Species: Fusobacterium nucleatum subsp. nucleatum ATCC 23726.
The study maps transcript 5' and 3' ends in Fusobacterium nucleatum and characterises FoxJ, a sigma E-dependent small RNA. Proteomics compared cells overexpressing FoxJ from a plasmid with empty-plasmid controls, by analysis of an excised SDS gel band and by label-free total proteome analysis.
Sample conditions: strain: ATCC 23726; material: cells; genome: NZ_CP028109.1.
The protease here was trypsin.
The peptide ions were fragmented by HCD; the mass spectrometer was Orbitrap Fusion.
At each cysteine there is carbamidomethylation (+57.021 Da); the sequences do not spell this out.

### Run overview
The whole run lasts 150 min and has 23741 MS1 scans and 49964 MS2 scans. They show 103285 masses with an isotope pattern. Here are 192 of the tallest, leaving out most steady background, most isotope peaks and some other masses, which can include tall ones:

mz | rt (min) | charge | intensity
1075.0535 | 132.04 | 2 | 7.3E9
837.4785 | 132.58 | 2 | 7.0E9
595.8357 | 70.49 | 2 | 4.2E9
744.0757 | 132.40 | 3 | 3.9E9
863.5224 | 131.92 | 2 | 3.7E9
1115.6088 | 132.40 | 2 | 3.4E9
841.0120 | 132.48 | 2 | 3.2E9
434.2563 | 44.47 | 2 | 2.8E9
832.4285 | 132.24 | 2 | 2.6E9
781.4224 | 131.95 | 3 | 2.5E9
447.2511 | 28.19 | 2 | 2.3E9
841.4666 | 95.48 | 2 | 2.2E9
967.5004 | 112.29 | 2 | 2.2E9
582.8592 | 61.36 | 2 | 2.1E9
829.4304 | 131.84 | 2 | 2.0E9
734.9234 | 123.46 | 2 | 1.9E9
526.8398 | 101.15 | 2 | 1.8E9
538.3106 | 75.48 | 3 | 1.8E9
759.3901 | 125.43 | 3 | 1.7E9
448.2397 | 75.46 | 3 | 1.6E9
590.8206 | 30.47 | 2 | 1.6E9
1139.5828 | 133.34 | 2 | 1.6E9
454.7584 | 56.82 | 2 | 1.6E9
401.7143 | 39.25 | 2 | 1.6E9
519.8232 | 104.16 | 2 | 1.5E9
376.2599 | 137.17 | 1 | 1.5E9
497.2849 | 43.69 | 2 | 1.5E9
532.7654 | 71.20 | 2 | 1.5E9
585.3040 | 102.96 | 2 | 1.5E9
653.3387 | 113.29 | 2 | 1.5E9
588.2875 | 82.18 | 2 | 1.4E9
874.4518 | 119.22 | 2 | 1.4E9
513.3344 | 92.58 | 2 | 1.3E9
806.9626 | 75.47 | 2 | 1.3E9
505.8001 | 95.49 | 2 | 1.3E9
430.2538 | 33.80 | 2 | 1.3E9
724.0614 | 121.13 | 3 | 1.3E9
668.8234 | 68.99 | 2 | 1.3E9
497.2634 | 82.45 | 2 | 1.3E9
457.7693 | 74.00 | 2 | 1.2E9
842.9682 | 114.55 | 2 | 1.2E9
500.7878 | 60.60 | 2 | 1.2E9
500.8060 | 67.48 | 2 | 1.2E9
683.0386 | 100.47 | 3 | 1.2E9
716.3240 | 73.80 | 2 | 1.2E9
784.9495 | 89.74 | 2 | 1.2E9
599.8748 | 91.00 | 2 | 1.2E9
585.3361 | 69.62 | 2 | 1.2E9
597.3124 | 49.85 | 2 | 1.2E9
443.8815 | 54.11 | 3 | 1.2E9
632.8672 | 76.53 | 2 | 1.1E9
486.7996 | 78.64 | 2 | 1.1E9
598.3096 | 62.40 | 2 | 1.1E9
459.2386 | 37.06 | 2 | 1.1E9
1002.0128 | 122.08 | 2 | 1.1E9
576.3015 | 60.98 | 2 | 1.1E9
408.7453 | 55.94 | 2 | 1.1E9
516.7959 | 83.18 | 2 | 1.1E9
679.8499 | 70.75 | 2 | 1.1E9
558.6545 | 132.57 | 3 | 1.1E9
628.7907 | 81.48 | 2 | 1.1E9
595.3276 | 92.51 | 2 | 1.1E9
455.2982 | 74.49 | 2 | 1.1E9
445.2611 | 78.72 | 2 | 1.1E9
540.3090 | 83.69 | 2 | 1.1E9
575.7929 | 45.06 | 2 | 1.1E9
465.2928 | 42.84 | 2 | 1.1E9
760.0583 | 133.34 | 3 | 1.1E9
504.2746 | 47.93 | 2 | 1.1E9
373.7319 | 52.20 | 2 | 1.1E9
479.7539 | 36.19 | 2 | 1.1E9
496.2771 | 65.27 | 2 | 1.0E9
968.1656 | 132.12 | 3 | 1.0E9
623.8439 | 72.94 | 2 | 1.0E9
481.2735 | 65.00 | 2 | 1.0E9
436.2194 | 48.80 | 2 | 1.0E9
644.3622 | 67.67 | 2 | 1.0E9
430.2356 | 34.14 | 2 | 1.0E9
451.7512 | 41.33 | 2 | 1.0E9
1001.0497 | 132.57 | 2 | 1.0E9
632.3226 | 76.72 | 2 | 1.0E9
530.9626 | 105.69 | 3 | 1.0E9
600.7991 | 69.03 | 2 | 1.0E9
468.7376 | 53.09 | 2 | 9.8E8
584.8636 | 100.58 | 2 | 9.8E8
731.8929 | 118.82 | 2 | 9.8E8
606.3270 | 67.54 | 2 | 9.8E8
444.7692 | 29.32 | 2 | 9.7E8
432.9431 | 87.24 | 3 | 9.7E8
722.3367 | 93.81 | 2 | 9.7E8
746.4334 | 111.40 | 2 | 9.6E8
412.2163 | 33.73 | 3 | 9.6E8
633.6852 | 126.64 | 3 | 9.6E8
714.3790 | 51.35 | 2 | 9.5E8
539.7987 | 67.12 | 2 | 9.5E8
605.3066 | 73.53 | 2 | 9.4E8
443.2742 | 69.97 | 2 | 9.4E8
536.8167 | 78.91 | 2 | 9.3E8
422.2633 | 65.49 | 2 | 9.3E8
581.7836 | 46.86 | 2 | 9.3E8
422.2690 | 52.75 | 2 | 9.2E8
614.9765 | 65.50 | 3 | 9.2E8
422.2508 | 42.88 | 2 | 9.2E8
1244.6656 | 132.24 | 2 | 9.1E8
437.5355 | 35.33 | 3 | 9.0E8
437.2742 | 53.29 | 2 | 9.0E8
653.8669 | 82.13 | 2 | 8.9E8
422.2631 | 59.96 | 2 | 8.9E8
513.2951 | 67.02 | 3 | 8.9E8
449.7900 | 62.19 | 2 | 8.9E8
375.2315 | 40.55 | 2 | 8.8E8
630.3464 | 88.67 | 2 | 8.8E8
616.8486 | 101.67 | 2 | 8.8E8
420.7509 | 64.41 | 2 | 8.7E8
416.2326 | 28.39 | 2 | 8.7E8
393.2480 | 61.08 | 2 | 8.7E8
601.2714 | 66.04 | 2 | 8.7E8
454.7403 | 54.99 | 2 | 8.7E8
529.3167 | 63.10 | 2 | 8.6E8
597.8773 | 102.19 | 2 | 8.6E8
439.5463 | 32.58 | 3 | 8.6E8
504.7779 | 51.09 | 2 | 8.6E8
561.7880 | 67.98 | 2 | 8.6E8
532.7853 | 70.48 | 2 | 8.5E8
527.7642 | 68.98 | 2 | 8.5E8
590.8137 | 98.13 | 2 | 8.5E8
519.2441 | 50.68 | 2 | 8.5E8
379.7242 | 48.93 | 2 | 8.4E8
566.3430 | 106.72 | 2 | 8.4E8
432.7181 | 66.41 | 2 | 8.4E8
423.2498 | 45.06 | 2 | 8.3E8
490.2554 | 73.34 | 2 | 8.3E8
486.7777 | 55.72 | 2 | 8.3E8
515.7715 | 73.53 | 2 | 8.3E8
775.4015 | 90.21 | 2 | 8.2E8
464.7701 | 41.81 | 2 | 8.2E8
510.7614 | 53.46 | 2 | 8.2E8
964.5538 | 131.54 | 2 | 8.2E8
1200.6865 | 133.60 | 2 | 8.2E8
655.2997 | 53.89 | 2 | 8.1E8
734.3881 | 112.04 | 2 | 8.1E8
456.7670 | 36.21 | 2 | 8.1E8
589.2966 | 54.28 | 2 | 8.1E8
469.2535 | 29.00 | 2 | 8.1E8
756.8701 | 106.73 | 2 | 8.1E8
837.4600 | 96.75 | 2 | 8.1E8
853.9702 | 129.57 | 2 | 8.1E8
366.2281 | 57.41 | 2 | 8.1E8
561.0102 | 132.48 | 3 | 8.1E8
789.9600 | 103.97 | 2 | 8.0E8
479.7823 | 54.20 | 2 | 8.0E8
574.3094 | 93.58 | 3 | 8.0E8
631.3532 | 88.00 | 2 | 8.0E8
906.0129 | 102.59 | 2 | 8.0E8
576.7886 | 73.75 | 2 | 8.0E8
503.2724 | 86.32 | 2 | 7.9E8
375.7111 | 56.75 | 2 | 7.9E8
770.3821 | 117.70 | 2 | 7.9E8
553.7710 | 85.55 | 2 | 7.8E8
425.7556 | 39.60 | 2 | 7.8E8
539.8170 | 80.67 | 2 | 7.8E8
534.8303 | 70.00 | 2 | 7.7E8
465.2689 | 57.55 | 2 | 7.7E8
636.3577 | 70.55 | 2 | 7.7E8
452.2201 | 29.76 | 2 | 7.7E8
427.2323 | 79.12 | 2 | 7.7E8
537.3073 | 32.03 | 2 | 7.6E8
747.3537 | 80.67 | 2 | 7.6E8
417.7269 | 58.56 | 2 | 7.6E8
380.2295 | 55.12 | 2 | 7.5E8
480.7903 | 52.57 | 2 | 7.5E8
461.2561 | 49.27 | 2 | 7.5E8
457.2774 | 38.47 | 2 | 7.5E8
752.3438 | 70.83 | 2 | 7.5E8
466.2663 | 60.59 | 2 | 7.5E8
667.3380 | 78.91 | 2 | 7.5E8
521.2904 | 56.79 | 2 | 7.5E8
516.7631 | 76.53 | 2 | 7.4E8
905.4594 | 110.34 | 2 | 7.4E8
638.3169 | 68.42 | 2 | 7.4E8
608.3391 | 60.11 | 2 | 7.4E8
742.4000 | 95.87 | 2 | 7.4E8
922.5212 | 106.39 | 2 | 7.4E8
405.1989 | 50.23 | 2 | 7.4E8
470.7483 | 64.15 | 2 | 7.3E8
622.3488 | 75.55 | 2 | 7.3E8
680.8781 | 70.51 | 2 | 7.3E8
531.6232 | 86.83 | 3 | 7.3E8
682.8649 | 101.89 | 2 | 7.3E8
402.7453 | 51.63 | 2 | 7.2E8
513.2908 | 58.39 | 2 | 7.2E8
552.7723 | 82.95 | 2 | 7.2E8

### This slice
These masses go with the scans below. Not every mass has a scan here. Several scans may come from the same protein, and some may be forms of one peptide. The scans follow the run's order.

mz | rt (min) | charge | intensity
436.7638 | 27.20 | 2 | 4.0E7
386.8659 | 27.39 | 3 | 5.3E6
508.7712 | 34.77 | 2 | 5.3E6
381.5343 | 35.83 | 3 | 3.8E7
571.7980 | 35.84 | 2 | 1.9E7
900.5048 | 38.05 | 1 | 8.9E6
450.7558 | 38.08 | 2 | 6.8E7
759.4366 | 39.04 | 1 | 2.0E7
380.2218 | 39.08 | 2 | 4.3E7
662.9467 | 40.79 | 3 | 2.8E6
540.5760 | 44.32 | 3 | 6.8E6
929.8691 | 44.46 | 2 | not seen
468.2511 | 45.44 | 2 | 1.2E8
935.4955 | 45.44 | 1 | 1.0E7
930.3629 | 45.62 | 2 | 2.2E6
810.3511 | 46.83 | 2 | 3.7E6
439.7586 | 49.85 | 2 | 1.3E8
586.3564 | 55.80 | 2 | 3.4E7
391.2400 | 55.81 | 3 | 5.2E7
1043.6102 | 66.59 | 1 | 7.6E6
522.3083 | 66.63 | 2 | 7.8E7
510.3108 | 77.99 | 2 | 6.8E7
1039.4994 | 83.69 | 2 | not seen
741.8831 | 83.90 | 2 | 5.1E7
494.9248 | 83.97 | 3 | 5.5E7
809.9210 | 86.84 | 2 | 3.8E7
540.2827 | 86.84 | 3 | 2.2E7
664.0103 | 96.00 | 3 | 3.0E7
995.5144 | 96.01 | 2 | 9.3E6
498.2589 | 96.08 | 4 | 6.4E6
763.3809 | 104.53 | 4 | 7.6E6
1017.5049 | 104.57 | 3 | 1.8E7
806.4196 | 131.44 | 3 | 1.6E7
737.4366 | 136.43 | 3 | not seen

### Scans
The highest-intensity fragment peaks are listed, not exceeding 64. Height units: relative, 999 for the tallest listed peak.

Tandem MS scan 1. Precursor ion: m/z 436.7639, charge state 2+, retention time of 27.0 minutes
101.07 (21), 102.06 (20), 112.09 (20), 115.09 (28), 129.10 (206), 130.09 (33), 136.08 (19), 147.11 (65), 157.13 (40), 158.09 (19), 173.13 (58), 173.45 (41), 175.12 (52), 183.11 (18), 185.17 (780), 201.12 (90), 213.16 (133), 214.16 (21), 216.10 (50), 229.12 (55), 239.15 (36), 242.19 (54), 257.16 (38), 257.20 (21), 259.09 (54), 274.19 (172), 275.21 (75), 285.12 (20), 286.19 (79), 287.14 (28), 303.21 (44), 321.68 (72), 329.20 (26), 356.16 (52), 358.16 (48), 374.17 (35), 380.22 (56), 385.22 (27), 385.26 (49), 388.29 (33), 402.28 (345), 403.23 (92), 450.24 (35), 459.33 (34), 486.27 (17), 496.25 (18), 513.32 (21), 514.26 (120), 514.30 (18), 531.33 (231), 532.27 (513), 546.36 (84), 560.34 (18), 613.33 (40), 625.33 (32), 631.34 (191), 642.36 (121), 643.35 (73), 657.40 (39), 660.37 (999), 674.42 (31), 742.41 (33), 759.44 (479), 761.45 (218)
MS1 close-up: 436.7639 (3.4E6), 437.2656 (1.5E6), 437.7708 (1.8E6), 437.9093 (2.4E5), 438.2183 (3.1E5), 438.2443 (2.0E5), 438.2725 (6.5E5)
Annotation: E immonium 102.06, R-NH3 immonium 112.09, y1-H2O 129.10, y1-NH3 130.09, y1 147.11, a2 185.17, int VE-CO 201.12, b2 213.16, int VE 229.12, y4-H2O^2+ 257.16, int EE 259.09, y2-NH3 286.19, y2 303.21, y5-H2O^2+ 321.68, int VEE 358.16, y6^2+ 380.22, int EVR 385.22, y3-NH3 385.26, y3 402.28, y4-H2O 513.32, int EEVR 514.26, y4-NH3 514.30, y4 531.33, y5-H2O 642.36, y5-NH3 643.35, y5 660.37, y6-NH3 742.41, y6 759.44
Interpretation: IVEEVRK
Est. probability: 0.99

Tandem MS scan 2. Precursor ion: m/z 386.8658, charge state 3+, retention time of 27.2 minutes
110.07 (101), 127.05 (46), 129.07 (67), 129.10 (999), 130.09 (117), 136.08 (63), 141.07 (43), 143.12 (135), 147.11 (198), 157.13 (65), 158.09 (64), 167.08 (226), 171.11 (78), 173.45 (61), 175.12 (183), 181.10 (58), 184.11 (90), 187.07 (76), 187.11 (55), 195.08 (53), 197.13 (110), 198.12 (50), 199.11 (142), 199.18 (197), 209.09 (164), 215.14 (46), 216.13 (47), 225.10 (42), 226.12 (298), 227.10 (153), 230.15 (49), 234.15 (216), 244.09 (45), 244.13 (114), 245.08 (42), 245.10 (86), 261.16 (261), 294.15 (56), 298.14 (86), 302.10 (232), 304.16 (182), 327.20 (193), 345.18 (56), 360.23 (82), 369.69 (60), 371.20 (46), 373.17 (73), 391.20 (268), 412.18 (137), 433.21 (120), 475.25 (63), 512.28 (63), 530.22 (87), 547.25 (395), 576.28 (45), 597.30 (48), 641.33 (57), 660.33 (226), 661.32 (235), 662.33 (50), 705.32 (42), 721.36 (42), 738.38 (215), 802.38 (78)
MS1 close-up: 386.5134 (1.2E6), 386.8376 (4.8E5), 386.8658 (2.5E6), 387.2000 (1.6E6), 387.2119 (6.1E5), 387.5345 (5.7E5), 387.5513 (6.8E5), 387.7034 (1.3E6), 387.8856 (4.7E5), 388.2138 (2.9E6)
Annotation: y1-H2O 129.10, y1-NH3 130.09, y1 147.11, y2-CH4SO 230.15, y2 294.15, y3-CH4SO 327.20, y3 391.20, y5-CH4SO 512.28, y5 576.28, y6-CH4SO 641.33, y6 705.32, y7-CH4SO 738.38, y7 802.38
Interpretation: IDKPEANPM[Oxidation]K
Est. probability: 0.90

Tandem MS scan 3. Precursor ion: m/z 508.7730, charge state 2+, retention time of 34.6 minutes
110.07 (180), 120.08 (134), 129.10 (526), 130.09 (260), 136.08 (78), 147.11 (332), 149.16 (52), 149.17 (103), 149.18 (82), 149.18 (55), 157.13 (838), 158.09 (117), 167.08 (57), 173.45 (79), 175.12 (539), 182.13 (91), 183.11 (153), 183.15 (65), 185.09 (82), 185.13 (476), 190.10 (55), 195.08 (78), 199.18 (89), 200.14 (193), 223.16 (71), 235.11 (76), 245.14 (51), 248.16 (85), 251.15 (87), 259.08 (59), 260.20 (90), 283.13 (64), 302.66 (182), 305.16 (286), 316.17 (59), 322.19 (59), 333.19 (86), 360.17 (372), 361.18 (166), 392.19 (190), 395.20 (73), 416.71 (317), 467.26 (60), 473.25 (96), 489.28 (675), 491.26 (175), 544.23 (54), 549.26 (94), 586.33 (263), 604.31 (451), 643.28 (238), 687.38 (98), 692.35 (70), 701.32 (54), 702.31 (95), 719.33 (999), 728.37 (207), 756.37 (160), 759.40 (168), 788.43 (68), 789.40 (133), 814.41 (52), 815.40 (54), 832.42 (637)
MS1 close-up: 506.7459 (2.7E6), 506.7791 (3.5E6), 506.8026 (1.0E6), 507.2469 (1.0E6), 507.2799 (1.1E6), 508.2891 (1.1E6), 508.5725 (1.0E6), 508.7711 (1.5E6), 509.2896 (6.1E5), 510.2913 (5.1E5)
Annotation: a2 157.13, y1-NH3 158.09, y1 175.12, b2 185.13, y4^2+ 245.14, y5^2+ 302.66, y6^2+ 360.17, y3 361.18, y7^2+ 416.71, y8^2+ 473.25, y4 489.28, y5 604.31, y6-H2O 701.32, y6-NH3 702.31, y6 719.33, y7-H2O 814.41, y7-NH3 815.40, y7 832.42
Interpretation: ALLN[Deamidated]DKGER
Est. probability: 0.99

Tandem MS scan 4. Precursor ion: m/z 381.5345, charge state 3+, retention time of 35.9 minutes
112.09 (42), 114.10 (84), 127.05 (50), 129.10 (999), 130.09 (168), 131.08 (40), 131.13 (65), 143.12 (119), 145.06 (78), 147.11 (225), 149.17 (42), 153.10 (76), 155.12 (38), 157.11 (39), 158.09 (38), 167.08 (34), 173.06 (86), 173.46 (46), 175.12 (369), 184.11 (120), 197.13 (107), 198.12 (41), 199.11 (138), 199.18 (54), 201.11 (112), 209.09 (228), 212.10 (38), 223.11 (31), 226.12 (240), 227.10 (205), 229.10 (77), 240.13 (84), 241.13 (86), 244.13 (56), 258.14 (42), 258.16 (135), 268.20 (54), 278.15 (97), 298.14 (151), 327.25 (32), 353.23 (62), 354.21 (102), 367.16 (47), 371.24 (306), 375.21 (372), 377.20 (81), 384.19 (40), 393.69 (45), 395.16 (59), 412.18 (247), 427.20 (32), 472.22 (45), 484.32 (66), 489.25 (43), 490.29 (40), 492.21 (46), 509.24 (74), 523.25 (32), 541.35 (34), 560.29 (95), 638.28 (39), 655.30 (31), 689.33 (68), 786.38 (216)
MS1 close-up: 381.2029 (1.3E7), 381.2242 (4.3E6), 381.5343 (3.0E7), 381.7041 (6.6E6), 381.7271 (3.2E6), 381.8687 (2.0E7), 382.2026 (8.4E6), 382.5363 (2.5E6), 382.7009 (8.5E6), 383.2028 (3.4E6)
Relative to scan 2, the neutral mass is about 15.99 Da lighter. Shared peaks include scan 2's y1. Shifted by that mass: that scan's y2 to 278.15, y3 to 375.21, y5 to 560.29, y6 to 689.33, y7 to 786.38.
Annotation: y1-H2O 129.10, y1-NH3 130.09, y1 147.11, y2 278.15, y3 375.21, y7^2+ 393.69, y4-NH3 472.22, y4 489.25, y5 560.29, y6 689.33, y7 786.38
Interpretation: IDKPEANPMK
Est. probability: 0.99

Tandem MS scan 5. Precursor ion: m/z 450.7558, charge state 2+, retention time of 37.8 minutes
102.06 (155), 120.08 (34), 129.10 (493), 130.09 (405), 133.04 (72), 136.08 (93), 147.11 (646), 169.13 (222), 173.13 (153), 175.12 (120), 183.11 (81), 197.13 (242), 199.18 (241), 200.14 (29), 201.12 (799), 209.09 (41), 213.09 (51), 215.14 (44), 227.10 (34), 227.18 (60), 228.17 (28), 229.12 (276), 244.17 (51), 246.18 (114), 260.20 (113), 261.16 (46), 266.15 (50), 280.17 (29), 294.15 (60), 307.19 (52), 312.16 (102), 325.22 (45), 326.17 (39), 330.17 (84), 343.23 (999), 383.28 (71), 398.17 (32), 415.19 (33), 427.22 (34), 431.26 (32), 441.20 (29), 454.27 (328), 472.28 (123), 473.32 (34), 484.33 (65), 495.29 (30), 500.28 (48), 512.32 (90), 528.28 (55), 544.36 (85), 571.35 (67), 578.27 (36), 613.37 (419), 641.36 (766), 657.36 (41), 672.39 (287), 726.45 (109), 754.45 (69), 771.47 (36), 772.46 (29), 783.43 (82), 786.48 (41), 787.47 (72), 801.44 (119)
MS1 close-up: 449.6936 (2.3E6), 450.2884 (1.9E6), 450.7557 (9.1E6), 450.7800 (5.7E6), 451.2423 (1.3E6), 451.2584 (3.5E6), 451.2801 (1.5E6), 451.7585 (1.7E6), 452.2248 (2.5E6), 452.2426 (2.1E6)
Annotation: E immonium 102.06, y1-H2O 129.10, y1-NH3 130.09, y1 147.11, int PV-CO 169.13, int PV 197.13, a2 201.12, int EP-H2O 209.09, int EP 227.10, y2-H2O 228.17, b2 229.12, y2 246.18, b3-H2O 312.16, y3-H2O 325.22, int VEP 326.17, b3 330.17, y3 343.23, int TVEP 427.22, y4-H2O 454.27, y4 472.28, y5 571.35, y6 672.39, y7-H2O 783.43, y7 801.44
Interpretation: VETVEPVK
Est. probability: 0.99

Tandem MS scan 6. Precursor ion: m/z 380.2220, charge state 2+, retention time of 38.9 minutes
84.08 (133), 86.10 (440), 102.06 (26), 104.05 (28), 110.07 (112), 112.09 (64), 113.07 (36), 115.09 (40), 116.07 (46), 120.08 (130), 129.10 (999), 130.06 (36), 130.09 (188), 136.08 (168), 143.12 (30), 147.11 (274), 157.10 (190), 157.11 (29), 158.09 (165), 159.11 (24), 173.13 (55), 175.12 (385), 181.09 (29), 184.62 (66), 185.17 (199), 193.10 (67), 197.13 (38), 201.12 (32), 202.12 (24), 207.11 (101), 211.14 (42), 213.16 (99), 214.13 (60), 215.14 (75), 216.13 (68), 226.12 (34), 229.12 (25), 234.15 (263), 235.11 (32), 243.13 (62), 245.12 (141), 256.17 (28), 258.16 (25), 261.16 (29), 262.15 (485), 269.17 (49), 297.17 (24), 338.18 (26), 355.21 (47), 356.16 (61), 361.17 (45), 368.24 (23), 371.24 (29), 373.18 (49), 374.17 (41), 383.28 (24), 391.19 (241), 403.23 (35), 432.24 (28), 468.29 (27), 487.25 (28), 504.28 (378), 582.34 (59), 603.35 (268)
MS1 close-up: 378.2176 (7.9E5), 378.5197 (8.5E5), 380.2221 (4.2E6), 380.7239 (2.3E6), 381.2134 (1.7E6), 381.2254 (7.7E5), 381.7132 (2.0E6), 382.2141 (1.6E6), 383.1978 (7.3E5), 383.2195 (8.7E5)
Annotation: L/I immonium 86.10, E immonium 102.06, R-NH3 immonium 112.09, a2 129.10, b2 157.10, y1-H2O 157.11, y1-NH3 158.09, y1 175.12, int VL-CO 185.17, int VL 213.16, int LE-CO 215.14, int LE 243.13, y2-NH3 245.12, b3 256.17, y2 262.15, y3-H2O 373.18, y3-NH3 374.17, y3 391.19, y4-NH3 487.25, y4 504.28, y5 603.35
Interpretation: GVVLESR
Est. probability: 0.99

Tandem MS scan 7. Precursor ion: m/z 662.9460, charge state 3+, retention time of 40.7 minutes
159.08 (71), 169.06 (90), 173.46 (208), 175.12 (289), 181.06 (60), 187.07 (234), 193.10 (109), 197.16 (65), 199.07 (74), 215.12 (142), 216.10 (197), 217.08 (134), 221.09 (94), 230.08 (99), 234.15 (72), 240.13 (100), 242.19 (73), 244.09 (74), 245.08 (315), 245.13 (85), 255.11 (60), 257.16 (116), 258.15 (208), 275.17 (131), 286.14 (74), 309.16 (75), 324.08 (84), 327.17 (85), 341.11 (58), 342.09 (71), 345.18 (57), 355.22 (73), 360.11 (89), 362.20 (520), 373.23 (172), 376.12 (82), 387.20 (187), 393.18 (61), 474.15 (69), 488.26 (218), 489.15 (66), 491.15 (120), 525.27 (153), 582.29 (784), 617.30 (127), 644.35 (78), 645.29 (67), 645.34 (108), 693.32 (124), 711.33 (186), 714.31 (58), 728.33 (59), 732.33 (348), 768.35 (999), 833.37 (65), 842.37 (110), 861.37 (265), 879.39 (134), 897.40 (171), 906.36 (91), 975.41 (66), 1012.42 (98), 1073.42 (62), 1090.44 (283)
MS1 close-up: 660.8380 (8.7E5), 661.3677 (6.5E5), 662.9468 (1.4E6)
Annotation: int EG-CO 159.08, int EG-H2O 169.06, int EG 187.07, int GY-CO 193.10, int SQ 216.10, int DE-CO 217.08, int GY 221.09, int ND 230.08, b2 242.19, int EN 244.09, int DE 245.08, y2-H2O 257.16, y2-NH3 258.15, y2 275.17, b5^2+ 309.16, int DED-H2O 342.09, y3-NH3 345.18, b3-H2O 355.22, int DED 360.11, y3 362.20, b3 373.23, int MDE 376.12, int DEND 474.15, b4 488.26, int DEDE 489.15, int MDED 491.15, y4 525.27, y5 582.29, b5 617.30, y6-H2O 693.32, y6 711.33, b6-H2O 714.31, b6 732.33, y7 768.35, a7 833.37, b7 861.37, y8-H2O 879.39, y8 897.40, b8 975.41, y9 1012.42, b9-NH3 1073.42, b9 1090.44
Interpretation: KIMDEDENDEGEGYSQK
Est. probability: 0.99

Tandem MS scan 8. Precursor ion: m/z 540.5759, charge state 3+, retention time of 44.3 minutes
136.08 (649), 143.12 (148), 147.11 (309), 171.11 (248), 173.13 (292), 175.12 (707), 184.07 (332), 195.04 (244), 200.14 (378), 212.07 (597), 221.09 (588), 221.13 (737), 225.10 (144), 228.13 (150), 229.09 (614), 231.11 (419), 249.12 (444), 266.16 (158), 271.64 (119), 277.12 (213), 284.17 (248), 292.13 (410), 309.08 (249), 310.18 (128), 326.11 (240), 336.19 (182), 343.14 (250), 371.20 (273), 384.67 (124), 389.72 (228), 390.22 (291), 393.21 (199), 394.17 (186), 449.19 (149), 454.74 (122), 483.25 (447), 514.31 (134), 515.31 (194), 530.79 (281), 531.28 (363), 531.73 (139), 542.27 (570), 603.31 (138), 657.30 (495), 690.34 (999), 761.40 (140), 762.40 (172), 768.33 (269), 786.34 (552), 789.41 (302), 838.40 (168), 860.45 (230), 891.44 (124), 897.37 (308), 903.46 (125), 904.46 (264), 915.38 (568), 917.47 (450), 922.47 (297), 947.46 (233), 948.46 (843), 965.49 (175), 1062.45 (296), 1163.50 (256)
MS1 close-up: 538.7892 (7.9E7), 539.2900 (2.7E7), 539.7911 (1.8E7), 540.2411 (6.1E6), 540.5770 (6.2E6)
Annotation: y1 147.11, b2-NH3 212.07, b2 229.09, y2-H2O 266.16, y5^2+ 271.64, y2 284.17, b3-NH3 326.11, b3 343.14, y3 371.20, y7-H2O^2+ 384.67, y8-H2O^2+ 449.19, y9^2+ 531.73, y5 542.27, y6 657.30, y7-H2O 768.33, y7 786.34, y8-H2O 897.37, y8 915.38, y9 1062.45, y10 1163.50
Interpretation: NNNITFEEDGNSHK selected as M+1
Est. probability: 0.99

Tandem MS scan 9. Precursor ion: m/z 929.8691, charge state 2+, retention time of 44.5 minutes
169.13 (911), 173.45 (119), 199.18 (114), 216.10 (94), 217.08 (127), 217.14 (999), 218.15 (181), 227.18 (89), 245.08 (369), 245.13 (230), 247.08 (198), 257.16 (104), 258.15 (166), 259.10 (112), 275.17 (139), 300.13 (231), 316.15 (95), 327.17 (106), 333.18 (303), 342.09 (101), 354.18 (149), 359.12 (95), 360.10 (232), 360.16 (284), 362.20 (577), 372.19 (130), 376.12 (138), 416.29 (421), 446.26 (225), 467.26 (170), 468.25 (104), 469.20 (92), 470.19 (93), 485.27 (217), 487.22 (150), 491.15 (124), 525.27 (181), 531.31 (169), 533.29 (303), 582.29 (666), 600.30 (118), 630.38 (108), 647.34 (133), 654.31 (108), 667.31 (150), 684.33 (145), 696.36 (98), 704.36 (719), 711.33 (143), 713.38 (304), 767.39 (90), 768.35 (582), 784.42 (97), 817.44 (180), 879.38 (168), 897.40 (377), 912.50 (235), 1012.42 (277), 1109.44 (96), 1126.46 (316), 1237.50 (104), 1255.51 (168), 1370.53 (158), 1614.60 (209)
Relative to scan 7, the neutral mass is about 128.09 Da lighter. The peaks in common include that scan's y2, y3, y4, y5, y6, y7, y8 and y9. Moved by the same mass: that scan's b3 to 245.13 (b2 here), b4 to 360.16 (b3 here).
Annotation: int SQ 216.10, int DE-CO 217.08, a2 217.14, int DE 245.08, b2 245.13, int MD 247.08, y2-H2O 257.16, y2-NH3 258.15, y2 275.17, int DED-H2O 342.09, int DEN 359.12, int DED 360.10, b3 360.16, y3 362.20, int MDE 376.12, int MDED 491.15, y4 525.27, y5 582.29, y6 711.33, y7 768.35, y8-H2O 879.38, y8 897.40, y9 1012.42, y10-NH3 1109.44, y10 1126.46, y11-H2O 1237.50, y11 1255.51, y12 1370.53, y14 1614.60
Interpretation: IMDEDENDEGEGYSQK
Est. probability: 0.99

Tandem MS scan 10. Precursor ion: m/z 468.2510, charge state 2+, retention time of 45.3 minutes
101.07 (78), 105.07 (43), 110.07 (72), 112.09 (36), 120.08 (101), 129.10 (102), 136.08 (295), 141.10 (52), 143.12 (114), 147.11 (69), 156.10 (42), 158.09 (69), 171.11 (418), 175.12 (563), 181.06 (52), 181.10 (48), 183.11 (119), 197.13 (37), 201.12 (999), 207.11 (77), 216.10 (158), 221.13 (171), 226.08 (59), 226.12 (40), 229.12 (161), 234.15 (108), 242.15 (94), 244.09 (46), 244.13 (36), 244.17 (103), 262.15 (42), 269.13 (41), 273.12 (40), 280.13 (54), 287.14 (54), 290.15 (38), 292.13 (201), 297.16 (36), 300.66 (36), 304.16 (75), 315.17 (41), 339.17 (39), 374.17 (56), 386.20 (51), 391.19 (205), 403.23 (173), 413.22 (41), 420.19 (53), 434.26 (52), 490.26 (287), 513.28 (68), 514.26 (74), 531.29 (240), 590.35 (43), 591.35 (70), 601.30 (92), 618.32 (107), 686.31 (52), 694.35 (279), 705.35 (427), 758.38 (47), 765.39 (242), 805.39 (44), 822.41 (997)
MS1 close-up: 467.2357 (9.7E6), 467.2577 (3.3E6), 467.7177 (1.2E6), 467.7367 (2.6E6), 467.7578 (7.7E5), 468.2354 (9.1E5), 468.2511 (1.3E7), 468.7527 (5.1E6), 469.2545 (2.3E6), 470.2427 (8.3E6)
Annotation: Q immonium 101.07, R-NH3 immonium 112.09, Y immonium 136.08, a2 143.12, y1-NH3 158.09, b2 171.11, y1 175.12, b3 242.15, y2-NH3 287.14, int YQ 292.13, y2 304.16, y5-NH3^2+ 339.17, y3-NH3 386.20, y3 403.23, int GAYQ 420.19, y4-H2O 513.28, y4-NH3 514.26, y4 531.29, y5 694.35, y6 765.39, y7-NH3 805.39, y7 822.41
Interpretation: IGAYQVER
Est. probability: 0.99
Probable co-eluting peptide: DLSQVTDR, 2+, precursor 467.24. Ions: b2 229.12, y2 290.15, y3 391.19, y4 490.26, y5 618.32, y6 705.35

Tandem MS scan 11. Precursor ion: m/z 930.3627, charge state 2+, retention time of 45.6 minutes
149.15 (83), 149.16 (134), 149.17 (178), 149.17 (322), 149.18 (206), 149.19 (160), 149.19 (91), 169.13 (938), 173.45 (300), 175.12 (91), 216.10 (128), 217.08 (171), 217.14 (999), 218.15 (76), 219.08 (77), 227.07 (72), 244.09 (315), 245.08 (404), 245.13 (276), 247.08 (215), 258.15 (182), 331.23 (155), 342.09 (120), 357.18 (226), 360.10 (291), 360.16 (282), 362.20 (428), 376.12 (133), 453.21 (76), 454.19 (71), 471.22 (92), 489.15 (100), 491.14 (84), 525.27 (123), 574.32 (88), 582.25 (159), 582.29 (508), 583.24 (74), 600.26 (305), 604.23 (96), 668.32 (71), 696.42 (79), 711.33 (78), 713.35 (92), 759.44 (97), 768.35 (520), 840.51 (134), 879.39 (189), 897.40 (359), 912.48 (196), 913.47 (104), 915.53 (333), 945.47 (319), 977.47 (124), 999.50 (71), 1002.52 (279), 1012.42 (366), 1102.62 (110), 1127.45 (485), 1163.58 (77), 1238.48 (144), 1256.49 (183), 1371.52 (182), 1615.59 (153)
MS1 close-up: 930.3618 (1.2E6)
Relative to scan 9, this peptide measures about 0.99 Da heavier. Shared peaks include scan 9's b3, y3, y4, y5, y6, y7, y8 and y9. Moved by the same mass: that scan's y10 to 1127.45, y11 to 1256.49, y12 to 1371.52, y14 to 1615.59.
Annotation: int SQ 216.10, int DE-CO 217.08, a2 217.14, int MD-CO 219.08, int DE-H2O 227.07, int GEG 244.09, int DE 245.08, b2 245.13, int MD 247.08, y2-NH3 258.15, int DED-H2O 342.09, int DED 360.10, b3 360.16, y3 362.20, int MDE 376.12, int DEDE 489.15, int MDED 491.14, y4 525.27, y5 582.29, b5 604.23, y6 711.33, y7 768.35, y8-H2O 879.39, y8 897.40, y9 1012.42, y10 1127.45, y11-H2O 1238.48, y11 1256.49, y12 1371.52, y14 1615.59
Interpretation: IMDEDEN[Deamidated]DEGEGYSQK
Est. probability: 0.99

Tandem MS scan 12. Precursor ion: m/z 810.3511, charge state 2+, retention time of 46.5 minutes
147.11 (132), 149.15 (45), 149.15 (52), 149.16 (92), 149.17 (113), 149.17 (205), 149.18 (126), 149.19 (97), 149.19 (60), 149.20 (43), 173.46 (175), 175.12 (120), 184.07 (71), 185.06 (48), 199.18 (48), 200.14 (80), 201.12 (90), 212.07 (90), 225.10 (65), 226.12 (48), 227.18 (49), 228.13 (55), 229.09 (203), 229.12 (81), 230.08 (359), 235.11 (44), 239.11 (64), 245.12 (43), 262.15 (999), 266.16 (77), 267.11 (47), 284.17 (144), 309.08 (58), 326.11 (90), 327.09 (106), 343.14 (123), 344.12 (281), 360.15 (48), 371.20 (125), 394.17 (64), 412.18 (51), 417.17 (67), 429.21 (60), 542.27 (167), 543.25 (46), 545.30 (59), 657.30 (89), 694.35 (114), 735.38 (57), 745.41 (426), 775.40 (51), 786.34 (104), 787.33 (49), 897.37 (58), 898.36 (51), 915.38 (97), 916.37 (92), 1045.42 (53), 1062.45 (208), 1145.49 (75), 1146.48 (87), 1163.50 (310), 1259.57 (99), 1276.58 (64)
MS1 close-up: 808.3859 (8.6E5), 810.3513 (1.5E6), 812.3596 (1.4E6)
Annotation: y1 147.11, b2-NH3 212.07, b2 229.09, y2-H2O 266.16, y2 284.17, b3-H2O 326.11, b3-NH3 327.09, b3 344.12, y3 371.20, y5 542.27, y6 657.30, y7 786.34, y8-H2O 897.37, y8-NH3 898.36, y8 915.38, y9-NH3 1045.42, y9 1062.45, y10-H2O 1145.49, y10-H2O 13C 1146.48, y10 1163.50, y11-NH3 1259.57, y11 1276.58
Interpretation: NNN[Deamidated]ITFEEDGNSHK
Est. probability: 0.55
Other contenders: NN[Deamidated]NITFEEDGNSHK - 0.25; N[Deamidated]NNITFEEDGNSHK - 0.15
Localization is not certain.

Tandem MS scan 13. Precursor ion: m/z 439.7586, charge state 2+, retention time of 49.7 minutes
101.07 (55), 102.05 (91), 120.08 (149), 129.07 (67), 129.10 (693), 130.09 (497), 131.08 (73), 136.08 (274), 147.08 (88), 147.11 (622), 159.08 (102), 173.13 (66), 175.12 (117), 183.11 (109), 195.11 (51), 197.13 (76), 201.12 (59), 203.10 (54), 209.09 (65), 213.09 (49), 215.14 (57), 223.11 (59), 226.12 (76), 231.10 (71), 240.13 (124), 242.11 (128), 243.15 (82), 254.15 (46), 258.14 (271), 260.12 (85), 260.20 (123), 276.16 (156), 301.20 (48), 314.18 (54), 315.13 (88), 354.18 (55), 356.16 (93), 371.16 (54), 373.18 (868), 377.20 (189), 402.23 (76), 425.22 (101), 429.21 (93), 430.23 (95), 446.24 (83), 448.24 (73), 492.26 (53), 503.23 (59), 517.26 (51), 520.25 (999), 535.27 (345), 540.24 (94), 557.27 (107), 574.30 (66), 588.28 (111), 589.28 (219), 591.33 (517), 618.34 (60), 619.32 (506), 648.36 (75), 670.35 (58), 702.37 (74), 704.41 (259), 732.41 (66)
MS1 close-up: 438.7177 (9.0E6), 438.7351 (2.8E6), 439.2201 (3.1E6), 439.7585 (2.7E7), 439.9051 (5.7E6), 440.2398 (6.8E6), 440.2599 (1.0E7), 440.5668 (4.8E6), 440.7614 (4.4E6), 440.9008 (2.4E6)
Annotation: F immonium 120.08, y1-H2O 129.10, y1-NH3 130.09, y1 147.11, y2 260.20, b3-NH3 356.16, b3 373.18, a4 492.26, b4-NH3 503.23, b4 520.25, a5 591.33, b5 619.32, a6 704.41, b6 732.41
Interpretation: RTDFVLK
Est. probability: 0.80
Probable co-eluting peptide: NKADQLISATEK, 3+, precursor 439.91. Ions: b2 243.15, y2 276.16, b3 314.18, y3 377.20, b4 429.21, y4 448.24, y5 535.27, b5 557.27, y6 648.36, b6 670.35

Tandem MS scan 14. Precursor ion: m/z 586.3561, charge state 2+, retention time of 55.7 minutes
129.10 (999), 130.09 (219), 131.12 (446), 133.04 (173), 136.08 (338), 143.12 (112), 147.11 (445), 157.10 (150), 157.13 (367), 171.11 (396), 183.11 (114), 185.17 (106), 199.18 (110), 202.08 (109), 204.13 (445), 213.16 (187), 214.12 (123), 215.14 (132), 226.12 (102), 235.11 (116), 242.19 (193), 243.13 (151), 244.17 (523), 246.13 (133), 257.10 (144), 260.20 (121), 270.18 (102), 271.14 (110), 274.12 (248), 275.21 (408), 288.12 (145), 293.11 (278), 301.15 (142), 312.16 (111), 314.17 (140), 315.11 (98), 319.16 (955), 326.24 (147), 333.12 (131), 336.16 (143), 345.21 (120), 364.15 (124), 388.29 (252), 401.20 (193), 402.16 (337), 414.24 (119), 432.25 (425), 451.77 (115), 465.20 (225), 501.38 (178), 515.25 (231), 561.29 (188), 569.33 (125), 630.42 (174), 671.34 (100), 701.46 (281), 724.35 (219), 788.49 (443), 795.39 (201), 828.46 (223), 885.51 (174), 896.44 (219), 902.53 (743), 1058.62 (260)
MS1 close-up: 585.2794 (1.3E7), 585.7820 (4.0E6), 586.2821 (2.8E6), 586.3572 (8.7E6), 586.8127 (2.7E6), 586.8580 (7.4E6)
Annotation: y1-H2O 129.10, y1-NH3 130.09, a2 143.12, y1 147.11, b2 171.11, a3 242.19, b3 270.18, int GVN 271.14, y2 275.21, int SAE 288.12, int VNS 301.15, int AEI 314.17, y3 388.29, int SAEI 401.20, int NSAE 402.16, y8^2+ 451.77, y4 501.38, y5 630.42, b7 671.34, y6 701.46, y7 788.49, y8-NH3 885.51, y8 902.53, y10 1058.62
Interpretation: LGVNSAEIIKK
Est. probability: 0.99
Probable co-eluting peptide: ICTAYEIDGK, 2+, precursor 585.28. Ions: y2 204.13, b2 274.12, y3 319.16, y4 432.25, y5 561.29, y6 724.35, y7 795.39, y8 896.44

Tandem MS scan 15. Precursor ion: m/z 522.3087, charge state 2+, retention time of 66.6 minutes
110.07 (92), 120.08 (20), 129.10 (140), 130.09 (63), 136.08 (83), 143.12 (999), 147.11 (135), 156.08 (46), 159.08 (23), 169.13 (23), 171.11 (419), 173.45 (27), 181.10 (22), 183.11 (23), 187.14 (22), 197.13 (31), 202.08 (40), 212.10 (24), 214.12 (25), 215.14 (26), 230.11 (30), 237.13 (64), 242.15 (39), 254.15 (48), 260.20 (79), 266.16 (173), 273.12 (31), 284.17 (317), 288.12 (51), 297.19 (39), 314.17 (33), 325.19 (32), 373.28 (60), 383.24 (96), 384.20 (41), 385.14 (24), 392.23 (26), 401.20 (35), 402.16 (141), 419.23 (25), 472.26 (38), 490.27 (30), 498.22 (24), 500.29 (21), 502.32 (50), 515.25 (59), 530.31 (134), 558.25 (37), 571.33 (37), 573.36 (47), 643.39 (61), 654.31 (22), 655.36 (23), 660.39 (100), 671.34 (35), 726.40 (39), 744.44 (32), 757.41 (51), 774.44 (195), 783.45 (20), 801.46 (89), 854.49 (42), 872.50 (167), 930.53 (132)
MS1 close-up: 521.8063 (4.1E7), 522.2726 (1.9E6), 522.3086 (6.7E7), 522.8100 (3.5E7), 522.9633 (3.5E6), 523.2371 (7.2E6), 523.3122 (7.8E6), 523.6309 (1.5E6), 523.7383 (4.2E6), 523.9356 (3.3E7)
Relative to scan 14, this peptide measures about 128.09 Da lighter. Recurring here: scan 14's b2, b7 and y1. Moved by the same mass: that scan's y3 to 260.20 (y2 here), y4 to 373.28 (y3 here), y5 to 502.32 (y4 here), y6 to 573.36 (y5 here), y7 to 660.39 (y6 here).
Annotation: y1-H2O 129.10, y1-NH3 130.09, a2 143.12, y1 147.11, int SA 159.08, b2 171.11, int NS 202.08, int VN 214.12, y2 260.20, int NSA 273.12, int SAE 288.12, int AEI 314.17, y3 373.28, int SAEI 401.20, int NSAE 402.16, y4 502.32, y5 573.36, b7-NH3 654.31, y6 660.39, b7 671.34, y7-NH3 757.41, y7 774.44, y9 930.53
Interpretation: LGVNSAEIIK
Est. probability: 0.99
Probable co-eluting peptide: GIAGTIFVHK, 2+, precursor 521.81. Ions: b3 242.15, y2 284.17, y3 383.24, y4 530.31, y5 643.39, y6 744.44, y7 801.46, y8 872.50

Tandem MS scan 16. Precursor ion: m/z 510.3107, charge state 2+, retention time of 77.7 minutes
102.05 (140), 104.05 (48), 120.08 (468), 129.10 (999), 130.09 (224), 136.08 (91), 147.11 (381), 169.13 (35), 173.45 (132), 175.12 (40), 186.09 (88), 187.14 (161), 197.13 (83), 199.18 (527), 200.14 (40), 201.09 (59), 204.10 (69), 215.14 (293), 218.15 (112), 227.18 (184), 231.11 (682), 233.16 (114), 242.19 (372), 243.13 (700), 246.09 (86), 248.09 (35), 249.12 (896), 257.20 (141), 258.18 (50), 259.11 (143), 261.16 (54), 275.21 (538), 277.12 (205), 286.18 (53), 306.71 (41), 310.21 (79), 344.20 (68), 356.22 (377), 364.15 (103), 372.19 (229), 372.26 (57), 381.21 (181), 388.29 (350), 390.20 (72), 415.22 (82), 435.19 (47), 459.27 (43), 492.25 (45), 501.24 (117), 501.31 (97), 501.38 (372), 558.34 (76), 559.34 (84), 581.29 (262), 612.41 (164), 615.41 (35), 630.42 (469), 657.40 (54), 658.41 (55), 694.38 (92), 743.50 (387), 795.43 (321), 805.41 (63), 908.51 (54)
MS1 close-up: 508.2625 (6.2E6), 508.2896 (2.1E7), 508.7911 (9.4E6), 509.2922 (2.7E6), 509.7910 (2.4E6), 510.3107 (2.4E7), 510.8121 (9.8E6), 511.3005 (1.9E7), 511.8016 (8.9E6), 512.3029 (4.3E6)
Annotation: a1 102.05, F immonium 120.08, y1-H2O 129.10, y1-NH3 130.09, y1 147.11, int IL-CO 199.18, int LE-CO 215.14, int IL 227.18, int FL-CO 233.16, int LK 242.19, int LE 243.13, a2 249.12, y2-H2O 257.20, y2-NH3 258.18, b2-H2O 259.11, int FL 261.16, y2 275.21, b2 277.12, y5-H2O^2+ 306.71, int LEI 356.22, b3-H2O 372.19, y6^2+ 372.26, y3 388.29, b3 390.20, b4-H2O 501.24, p-H2O^2+ 501.31, y4 501.38, y5-H2O 612.41, y5 630.42, y6 743.50
Interpretation: EFLEILKK
Est. probability: 0.99

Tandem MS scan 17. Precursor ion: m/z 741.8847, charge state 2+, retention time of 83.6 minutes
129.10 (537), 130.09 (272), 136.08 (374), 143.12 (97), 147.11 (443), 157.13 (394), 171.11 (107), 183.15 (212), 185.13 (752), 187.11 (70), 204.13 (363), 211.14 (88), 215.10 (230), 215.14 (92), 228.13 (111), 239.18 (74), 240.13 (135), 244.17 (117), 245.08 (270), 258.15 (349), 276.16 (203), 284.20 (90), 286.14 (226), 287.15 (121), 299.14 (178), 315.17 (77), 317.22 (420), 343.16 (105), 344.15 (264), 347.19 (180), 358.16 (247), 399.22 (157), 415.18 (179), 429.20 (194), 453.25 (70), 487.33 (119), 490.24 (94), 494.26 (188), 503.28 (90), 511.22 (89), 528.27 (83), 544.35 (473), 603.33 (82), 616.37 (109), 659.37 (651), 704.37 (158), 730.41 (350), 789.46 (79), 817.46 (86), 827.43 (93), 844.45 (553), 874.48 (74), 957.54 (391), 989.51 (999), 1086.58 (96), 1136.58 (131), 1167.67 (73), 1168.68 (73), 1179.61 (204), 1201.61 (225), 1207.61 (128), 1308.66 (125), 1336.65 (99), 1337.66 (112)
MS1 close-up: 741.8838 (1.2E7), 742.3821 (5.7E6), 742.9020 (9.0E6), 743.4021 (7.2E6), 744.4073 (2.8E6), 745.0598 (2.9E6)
Annotation: y1-H2O 129.10, y1-NH3 130.09, y1 147.11, y2-H2O 258.15, y2 276.16, int LGD 286.14, b2-NH3 287.15, y3 347.19, b4 490.24, y4 494.26, b5 603.33, b6 704.37, a7 789.46, b7 817.46, b8 874.48, b9 989.51, b10 1136.58, a11 1179.61, b11 1207.61, a12 1308.66, b12 1336.65, b12 13C 1337.66
Interpretation: FRGELTLGDFAEK
Est. probability: 0.99
Probable co-eluting peptide: SDLPINQVIATSPK, 2+, precursor 741.91. Ions: y2 244.17, y5 503.28, y6 616.37, y9 957.54, y11 1167.67

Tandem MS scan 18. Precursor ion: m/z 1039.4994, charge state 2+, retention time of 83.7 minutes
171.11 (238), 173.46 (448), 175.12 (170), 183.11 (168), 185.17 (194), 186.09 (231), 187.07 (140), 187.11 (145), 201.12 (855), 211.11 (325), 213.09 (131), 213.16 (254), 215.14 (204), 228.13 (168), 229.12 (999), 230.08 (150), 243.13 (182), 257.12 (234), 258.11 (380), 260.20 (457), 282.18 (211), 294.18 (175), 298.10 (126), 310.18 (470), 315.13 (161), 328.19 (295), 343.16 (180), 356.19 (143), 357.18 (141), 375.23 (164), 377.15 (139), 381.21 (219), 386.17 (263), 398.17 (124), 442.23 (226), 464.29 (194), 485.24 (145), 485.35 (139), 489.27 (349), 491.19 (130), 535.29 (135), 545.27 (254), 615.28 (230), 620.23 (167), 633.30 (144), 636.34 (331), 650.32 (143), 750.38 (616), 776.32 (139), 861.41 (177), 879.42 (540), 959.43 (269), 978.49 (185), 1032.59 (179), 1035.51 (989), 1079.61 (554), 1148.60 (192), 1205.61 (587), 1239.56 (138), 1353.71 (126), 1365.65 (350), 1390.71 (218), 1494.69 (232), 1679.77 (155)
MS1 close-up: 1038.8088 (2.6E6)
Annotation: int VA 171.11, int GQ 186.09, a2 201.12, b2-H2O 211.11, int VAG 228.13, b2 229.12, int ND 230.08, int AGQ 257.12, int QE 258.11, y2 260.20, b3-H2O 310.18, int GQE 315.13, b3 328.19, int VEN 343.16, int VAGQ 356.19, y3 375.23, int FND 377.15, b4-H2O 381.21, int AGQE 386.17, y4 489.27, int NFND 491.19, y5 636.34, y6 750.38, y7-H2O 861.41, y7 879.42, y8 978.49, y9 1035.51, y10 1148.60, y11 1205.61, y12 1365.65, y13 1494.69, y15 1679.77
Interpretation: EVVAGQECGLGVENFNDIK
Est. probability: 0.99

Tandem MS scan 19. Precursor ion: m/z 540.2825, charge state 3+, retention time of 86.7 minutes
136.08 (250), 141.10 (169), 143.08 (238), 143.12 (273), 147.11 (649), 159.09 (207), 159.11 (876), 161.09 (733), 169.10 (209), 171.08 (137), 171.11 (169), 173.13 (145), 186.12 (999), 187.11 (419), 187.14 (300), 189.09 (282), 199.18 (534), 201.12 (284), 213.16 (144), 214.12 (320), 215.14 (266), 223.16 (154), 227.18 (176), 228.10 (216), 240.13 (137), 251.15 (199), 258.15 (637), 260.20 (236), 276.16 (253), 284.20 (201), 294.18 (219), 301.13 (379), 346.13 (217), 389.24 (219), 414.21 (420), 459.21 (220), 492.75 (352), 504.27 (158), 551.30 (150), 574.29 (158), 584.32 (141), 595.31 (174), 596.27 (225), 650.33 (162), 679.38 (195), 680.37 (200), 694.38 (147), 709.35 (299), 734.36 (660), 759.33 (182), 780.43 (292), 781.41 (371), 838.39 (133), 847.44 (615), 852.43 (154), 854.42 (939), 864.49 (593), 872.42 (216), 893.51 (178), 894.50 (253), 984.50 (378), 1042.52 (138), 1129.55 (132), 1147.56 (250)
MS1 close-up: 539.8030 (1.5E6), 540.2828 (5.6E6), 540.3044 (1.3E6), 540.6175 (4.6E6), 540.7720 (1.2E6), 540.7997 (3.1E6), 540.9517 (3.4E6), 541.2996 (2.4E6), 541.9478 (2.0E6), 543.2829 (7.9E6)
Annotation: Y immonium 136.08, y1 147.11, a2 161.09, b2-H2O 171.08, b2 189.09, b3-H2O 228.10, y2-H2O 258.15, y2 276.16, int GII 284.20, int TED 346.13, y3 389.24, int IYH 414.21, int ITED 459.21, y8^2+ 492.75, y4 504.27, y9^2+ 574.29, y6 734.36, y7 847.44, y8 984.50, y9-H2O 1129.55, y9 1147.56
Interpretation: TSGIIYHITEDIEK
Est. probability: 0.99

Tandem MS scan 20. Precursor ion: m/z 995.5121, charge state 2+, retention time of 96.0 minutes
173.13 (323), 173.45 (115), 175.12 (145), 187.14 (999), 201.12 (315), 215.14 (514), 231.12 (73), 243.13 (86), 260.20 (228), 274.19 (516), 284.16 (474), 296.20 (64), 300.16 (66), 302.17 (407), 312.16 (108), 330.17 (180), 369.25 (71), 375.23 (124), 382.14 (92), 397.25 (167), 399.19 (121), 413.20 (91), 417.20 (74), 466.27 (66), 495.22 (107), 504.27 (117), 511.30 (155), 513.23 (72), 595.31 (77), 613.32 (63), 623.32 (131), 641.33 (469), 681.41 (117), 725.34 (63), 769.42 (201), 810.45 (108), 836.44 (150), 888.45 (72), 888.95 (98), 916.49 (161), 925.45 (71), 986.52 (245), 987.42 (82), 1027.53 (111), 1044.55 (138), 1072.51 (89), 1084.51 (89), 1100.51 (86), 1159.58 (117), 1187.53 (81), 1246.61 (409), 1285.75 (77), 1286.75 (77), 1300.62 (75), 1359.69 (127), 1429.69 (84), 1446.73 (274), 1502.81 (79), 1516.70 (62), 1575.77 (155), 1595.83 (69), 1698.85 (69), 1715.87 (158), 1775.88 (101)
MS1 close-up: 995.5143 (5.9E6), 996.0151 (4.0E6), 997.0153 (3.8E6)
Annotation: int IS-CO 173.13, a2 187.14, int IS 201.12, b2 215.14, int LE 243.13, y2 260.20, b3-H2O 284.16, b3 302.17, int SLE-H2O 312.16, int SLE 330.17, y3 375.23, int HED 382.14, b4-H2O 397.25, int SLES 417.20, int HEDL 495.22, y4 504.27, b6-H2O 613.32, y5-H2O 623.32, y5 641.33, y6 769.42, y15^2+ 888.45, y15^2+ 13C 888.95, y7 916.49, y8-NH3 1027.53, y8 1044.55, y9 1159.58, y10 1246.61, y11 1359.69, y12-NH3 1429.69, y12 1446.73, y13 1575.77, y15 1775.88
Interpretation: TISLESLSDQFKHEDLK
Est. probability: 0.99

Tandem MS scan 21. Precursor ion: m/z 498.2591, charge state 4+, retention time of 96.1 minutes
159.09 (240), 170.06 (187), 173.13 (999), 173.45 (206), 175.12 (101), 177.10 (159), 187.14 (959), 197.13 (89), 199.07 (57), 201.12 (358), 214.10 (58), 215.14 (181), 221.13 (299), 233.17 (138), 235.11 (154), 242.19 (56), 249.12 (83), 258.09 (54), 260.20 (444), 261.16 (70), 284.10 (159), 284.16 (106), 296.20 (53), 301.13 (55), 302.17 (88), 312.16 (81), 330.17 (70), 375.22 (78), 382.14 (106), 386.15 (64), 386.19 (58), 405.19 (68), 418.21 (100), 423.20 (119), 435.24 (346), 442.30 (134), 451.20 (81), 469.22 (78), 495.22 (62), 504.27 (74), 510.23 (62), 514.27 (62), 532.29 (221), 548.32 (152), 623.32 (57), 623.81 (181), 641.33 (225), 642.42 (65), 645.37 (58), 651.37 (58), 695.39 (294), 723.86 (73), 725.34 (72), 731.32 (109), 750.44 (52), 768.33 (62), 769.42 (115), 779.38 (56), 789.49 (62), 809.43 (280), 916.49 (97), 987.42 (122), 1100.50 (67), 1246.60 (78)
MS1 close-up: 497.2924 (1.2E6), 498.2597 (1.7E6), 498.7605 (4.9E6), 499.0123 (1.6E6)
Same neutral mass as scan 20, at another charge and at about the same time. Shared peaks include that scan's b3, y2, y3, y4, y5, y6, y7 and y10.
Annotation: a2 187.14, b2-H2O 197.13, b2 215.14, y2-H2O 242.19, y2 260.20, b3-H2O 284.16, b3 302.17, int SLE-H2O 312.16, int SLE 330.17, y3 375.22, int HED 382.14, int HEDL 495.22, y4 504.27, int KHED 510.23, y8-NH3^2+ 514.27, y5-H2O 623.32, y10^2+ 623.81, y5 641.33, y12^2+ 723.86, y6 769.42, y13-H2O^2+ 779.38, y7 916.49, y10 1246.60
Interpretation: TISLESLSDQFKHEDLK
Est. probability: 0.99

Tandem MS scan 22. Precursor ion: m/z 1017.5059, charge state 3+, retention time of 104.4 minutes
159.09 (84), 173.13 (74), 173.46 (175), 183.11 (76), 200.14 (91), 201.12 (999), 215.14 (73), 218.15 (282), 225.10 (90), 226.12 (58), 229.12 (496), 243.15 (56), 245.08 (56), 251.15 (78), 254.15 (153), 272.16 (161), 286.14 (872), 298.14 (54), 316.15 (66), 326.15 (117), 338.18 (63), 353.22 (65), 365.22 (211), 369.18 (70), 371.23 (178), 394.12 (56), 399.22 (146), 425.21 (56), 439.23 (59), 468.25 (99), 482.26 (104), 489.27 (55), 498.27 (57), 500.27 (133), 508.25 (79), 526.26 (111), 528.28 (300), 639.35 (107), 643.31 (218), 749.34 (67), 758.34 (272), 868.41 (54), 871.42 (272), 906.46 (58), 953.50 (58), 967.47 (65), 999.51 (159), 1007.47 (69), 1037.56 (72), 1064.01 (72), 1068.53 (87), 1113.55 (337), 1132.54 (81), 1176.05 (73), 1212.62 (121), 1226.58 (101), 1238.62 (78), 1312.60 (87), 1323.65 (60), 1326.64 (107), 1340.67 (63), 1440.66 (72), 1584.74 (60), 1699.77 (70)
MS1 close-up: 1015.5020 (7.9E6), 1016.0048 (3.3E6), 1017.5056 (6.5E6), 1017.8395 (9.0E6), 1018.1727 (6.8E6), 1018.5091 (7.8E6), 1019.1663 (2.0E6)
Annotation: y3^2+ 183.11, y2-H2O 200.14, a2 201.12, int IT 215.14, y2 218.15, int SH 225.10, b2 229.12, int NK 243.15, int DE 245.08, int HL 251.15, int GIT-H2O 254.15, int GIT 272.16, b3 286.14, int TSH 326.15, int SHL 338.18, y3 365.22, a4 371.23, int DDY 394.12, b4 399.22, int VTSH 425.21, int TSHL 439.23, b5-H2O 482.26, b5 500.27, y4 528.28, y5 643.31, y6 758.34, y7 871.42, b9-H2O 906.46, y8 999.51, y17^2+ 1007.47, b10 1037.56, y18^2+ 1064.01, y9 1113.55, y19^2+ 1132.54, y20^2+ 1176.05, y10 1212.62, y21^2+ 1226.58, b12 1238.62, y11-NH3 1323.65, y23^2+ 1326.64, y11 1340.67, y13 1584.74, y14 1699.77
Interpretation: DIGITVTSHLSNLDEDQVNKIDDYFAK
Est. probability: 0.99

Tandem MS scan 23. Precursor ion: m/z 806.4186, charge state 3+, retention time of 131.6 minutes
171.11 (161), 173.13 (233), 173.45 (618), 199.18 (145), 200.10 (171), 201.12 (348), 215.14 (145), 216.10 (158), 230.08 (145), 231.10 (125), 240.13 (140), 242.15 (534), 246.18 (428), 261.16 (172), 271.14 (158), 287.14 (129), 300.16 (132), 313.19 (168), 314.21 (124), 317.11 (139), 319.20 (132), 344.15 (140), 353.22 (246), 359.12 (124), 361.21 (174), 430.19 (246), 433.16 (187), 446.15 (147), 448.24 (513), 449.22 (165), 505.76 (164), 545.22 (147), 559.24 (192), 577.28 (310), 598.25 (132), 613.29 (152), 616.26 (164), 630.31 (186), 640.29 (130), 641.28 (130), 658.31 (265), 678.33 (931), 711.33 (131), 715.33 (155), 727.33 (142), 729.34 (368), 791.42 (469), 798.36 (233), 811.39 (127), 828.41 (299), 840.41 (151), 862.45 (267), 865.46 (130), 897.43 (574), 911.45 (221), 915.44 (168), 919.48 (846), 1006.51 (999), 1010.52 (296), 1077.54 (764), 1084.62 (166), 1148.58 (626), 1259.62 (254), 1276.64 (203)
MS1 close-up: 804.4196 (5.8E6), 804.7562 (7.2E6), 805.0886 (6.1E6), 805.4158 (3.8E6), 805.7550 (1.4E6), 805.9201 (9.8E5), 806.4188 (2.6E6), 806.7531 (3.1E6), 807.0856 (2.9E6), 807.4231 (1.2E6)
Annotation: int VA 171.11, a2 173.13, int QA 200.10, b2 201.12, int IT 215.14, int ASG 216.10, int ND 230.08, int TE 231.10, int IQ 242.15, y2 246.18, int QAA 271.14, int AASG 287.14, int EVA 300.16, int IQA 313.19, int SII 314.21, int SND 317.11, int DEV 344.15, int NDE 359.12, y3 361.21, b4 430.19, int TESD 433.16, int SNDE 446.15, y4 448.24, b5 559.24, y5 577.28, y13-NH3^2+ 630.31, b6-H2O 640.29, b6-NH3 641.28, b6 658.31, y6 678.33, b7-H2O 711.33, b7 729.34, y7 791.42, b8 828.41, y8 862.45, b9-H2O 897.43, b9 915.44, y9 919.48, y10 1006.51, b10-H2O 1010.52, y11 1077.54, y12 1148.58, y13-NH3 1259.62, y13 1276.64
Interpretation: LSNDEVAVSIIQAASGAITESDVK
Est. probability: 0.99

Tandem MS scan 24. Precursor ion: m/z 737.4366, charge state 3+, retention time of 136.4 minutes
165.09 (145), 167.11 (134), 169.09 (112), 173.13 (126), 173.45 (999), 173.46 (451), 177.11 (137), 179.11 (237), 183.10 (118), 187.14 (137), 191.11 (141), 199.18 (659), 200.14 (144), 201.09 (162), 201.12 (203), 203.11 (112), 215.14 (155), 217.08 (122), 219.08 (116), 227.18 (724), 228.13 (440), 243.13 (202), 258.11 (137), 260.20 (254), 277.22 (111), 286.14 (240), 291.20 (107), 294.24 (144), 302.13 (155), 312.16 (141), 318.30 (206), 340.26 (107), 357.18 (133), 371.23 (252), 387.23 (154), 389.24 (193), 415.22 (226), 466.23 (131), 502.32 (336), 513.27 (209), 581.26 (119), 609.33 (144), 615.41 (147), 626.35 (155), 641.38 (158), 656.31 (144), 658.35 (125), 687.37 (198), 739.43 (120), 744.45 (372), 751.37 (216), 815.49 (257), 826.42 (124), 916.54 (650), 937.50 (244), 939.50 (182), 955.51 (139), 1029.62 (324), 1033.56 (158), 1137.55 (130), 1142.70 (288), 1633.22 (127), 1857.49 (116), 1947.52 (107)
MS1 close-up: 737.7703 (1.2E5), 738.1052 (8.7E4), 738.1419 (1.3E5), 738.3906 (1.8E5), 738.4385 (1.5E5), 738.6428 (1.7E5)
Annotation: a2 200.14, b2 228.13, y2 260.20, int LDG 286.14, int TAE 302.13, int ILI 340.26, y3-H2O 371.23, y3 389.24, int ITAE 415.22, y4 502.32, b5 513.27, b6-NH3 609.33, y5 615.41, b6 626.35, b7 739.43, y6 744.45, y7 815.49, y8 916.54, b9-H2O 937.50, b9 955.51, y9 1029.62, y10 1142.70
Interpretation: INLDGLLDTILITAEILELK
Est. probability: 0.99

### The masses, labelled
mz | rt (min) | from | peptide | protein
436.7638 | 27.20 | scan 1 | IVEEVRK | infB
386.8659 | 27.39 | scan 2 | IDKPEANPM[Oxidation]K | infB
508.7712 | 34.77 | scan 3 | ALLN[Deamidated]DKGER | infB
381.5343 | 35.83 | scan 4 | IDKPEANPMK | infB
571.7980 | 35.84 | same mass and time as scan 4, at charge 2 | IDKPEANPMK | infB
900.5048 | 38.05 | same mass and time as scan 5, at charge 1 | VETVEPVK | infB
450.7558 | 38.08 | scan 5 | VETVEPVK | infB
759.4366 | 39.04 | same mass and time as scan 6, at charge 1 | GVVLESR | infB
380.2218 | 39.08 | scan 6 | GVVLESR | infB
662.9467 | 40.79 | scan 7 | KIMDEDENDEGEGYSQK | infB
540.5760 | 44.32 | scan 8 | NNNITFEEDGNSHK selected as M+1 | infB
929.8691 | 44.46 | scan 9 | IMDEDENDEGEGYSQK | infB
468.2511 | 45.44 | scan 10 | IGAYQVER | infB
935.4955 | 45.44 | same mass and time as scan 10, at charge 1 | IGAYQVER | infB
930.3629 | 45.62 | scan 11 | IMDEDEN[Deamidated]DEGEGYSQK | infB
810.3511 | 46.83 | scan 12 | NNN[Deamidated]ITFEEDGNSHK (site uncertain) | infB
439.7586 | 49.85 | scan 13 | RTDFVLK (uncertain) | a variant or close relative of infB, if the peptide is right
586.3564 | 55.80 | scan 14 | LGVNSAEIIKK | infB
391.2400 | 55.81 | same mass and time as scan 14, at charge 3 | LGVNSAEIIKK | infB
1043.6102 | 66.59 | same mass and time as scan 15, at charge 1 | LGVNSAEIIK | infB
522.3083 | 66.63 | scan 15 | LGVNSAEIIK | infB
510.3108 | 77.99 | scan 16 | EFLEILKK | infB
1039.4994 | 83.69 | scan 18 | EVVAGQECGLGVENFNDIK | infB
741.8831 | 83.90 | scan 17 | FRGELTLGDFAEK | infB
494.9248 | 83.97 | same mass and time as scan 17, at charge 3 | FRGELTLGDFAEK | infB
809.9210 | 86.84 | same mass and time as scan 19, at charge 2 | TSGIIYHITEDIEK | infB
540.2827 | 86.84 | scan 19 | TSGIIYHITEDIEK | infB
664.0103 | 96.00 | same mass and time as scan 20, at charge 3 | TISLESLSDQFKHEDLK | infB
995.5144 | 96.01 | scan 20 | TISLESLSDQFKHEDLK | infB
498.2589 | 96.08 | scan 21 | TISLESLSDQFKHEDLK | infB
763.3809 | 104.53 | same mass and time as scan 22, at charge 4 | DIGITVTSHLSNLDEDQVNKIDDYFAK | infB
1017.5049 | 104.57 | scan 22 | DIGITVTSHLSNLDEDQVNKIDDYFAK | infB
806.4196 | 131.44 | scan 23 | LSNDEVAVSIIQAASGAITESDVK | infB
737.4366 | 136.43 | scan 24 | INLDGLLDTILITAEILELK | infB

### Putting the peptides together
- Scans 1, 2, 3, 4, 5, 6, 7, 8, 9, 10, 11, 12, 14, 15, 16, 17, 18, 19, 20, 21, 22, 23 and 24: 19 peptides of Translation initiation factor IF-2 (infB, Q8R5Z1). These scans cover residues 18-52, 58-65, 78-94, 109-122, 157-180, 276-283, 348-357, 387-406, 415-421, 456-464, 501-507, 518-534, 558-581, 614-627 and 701-719 of its 737 residues. Scan 13 may belong here too.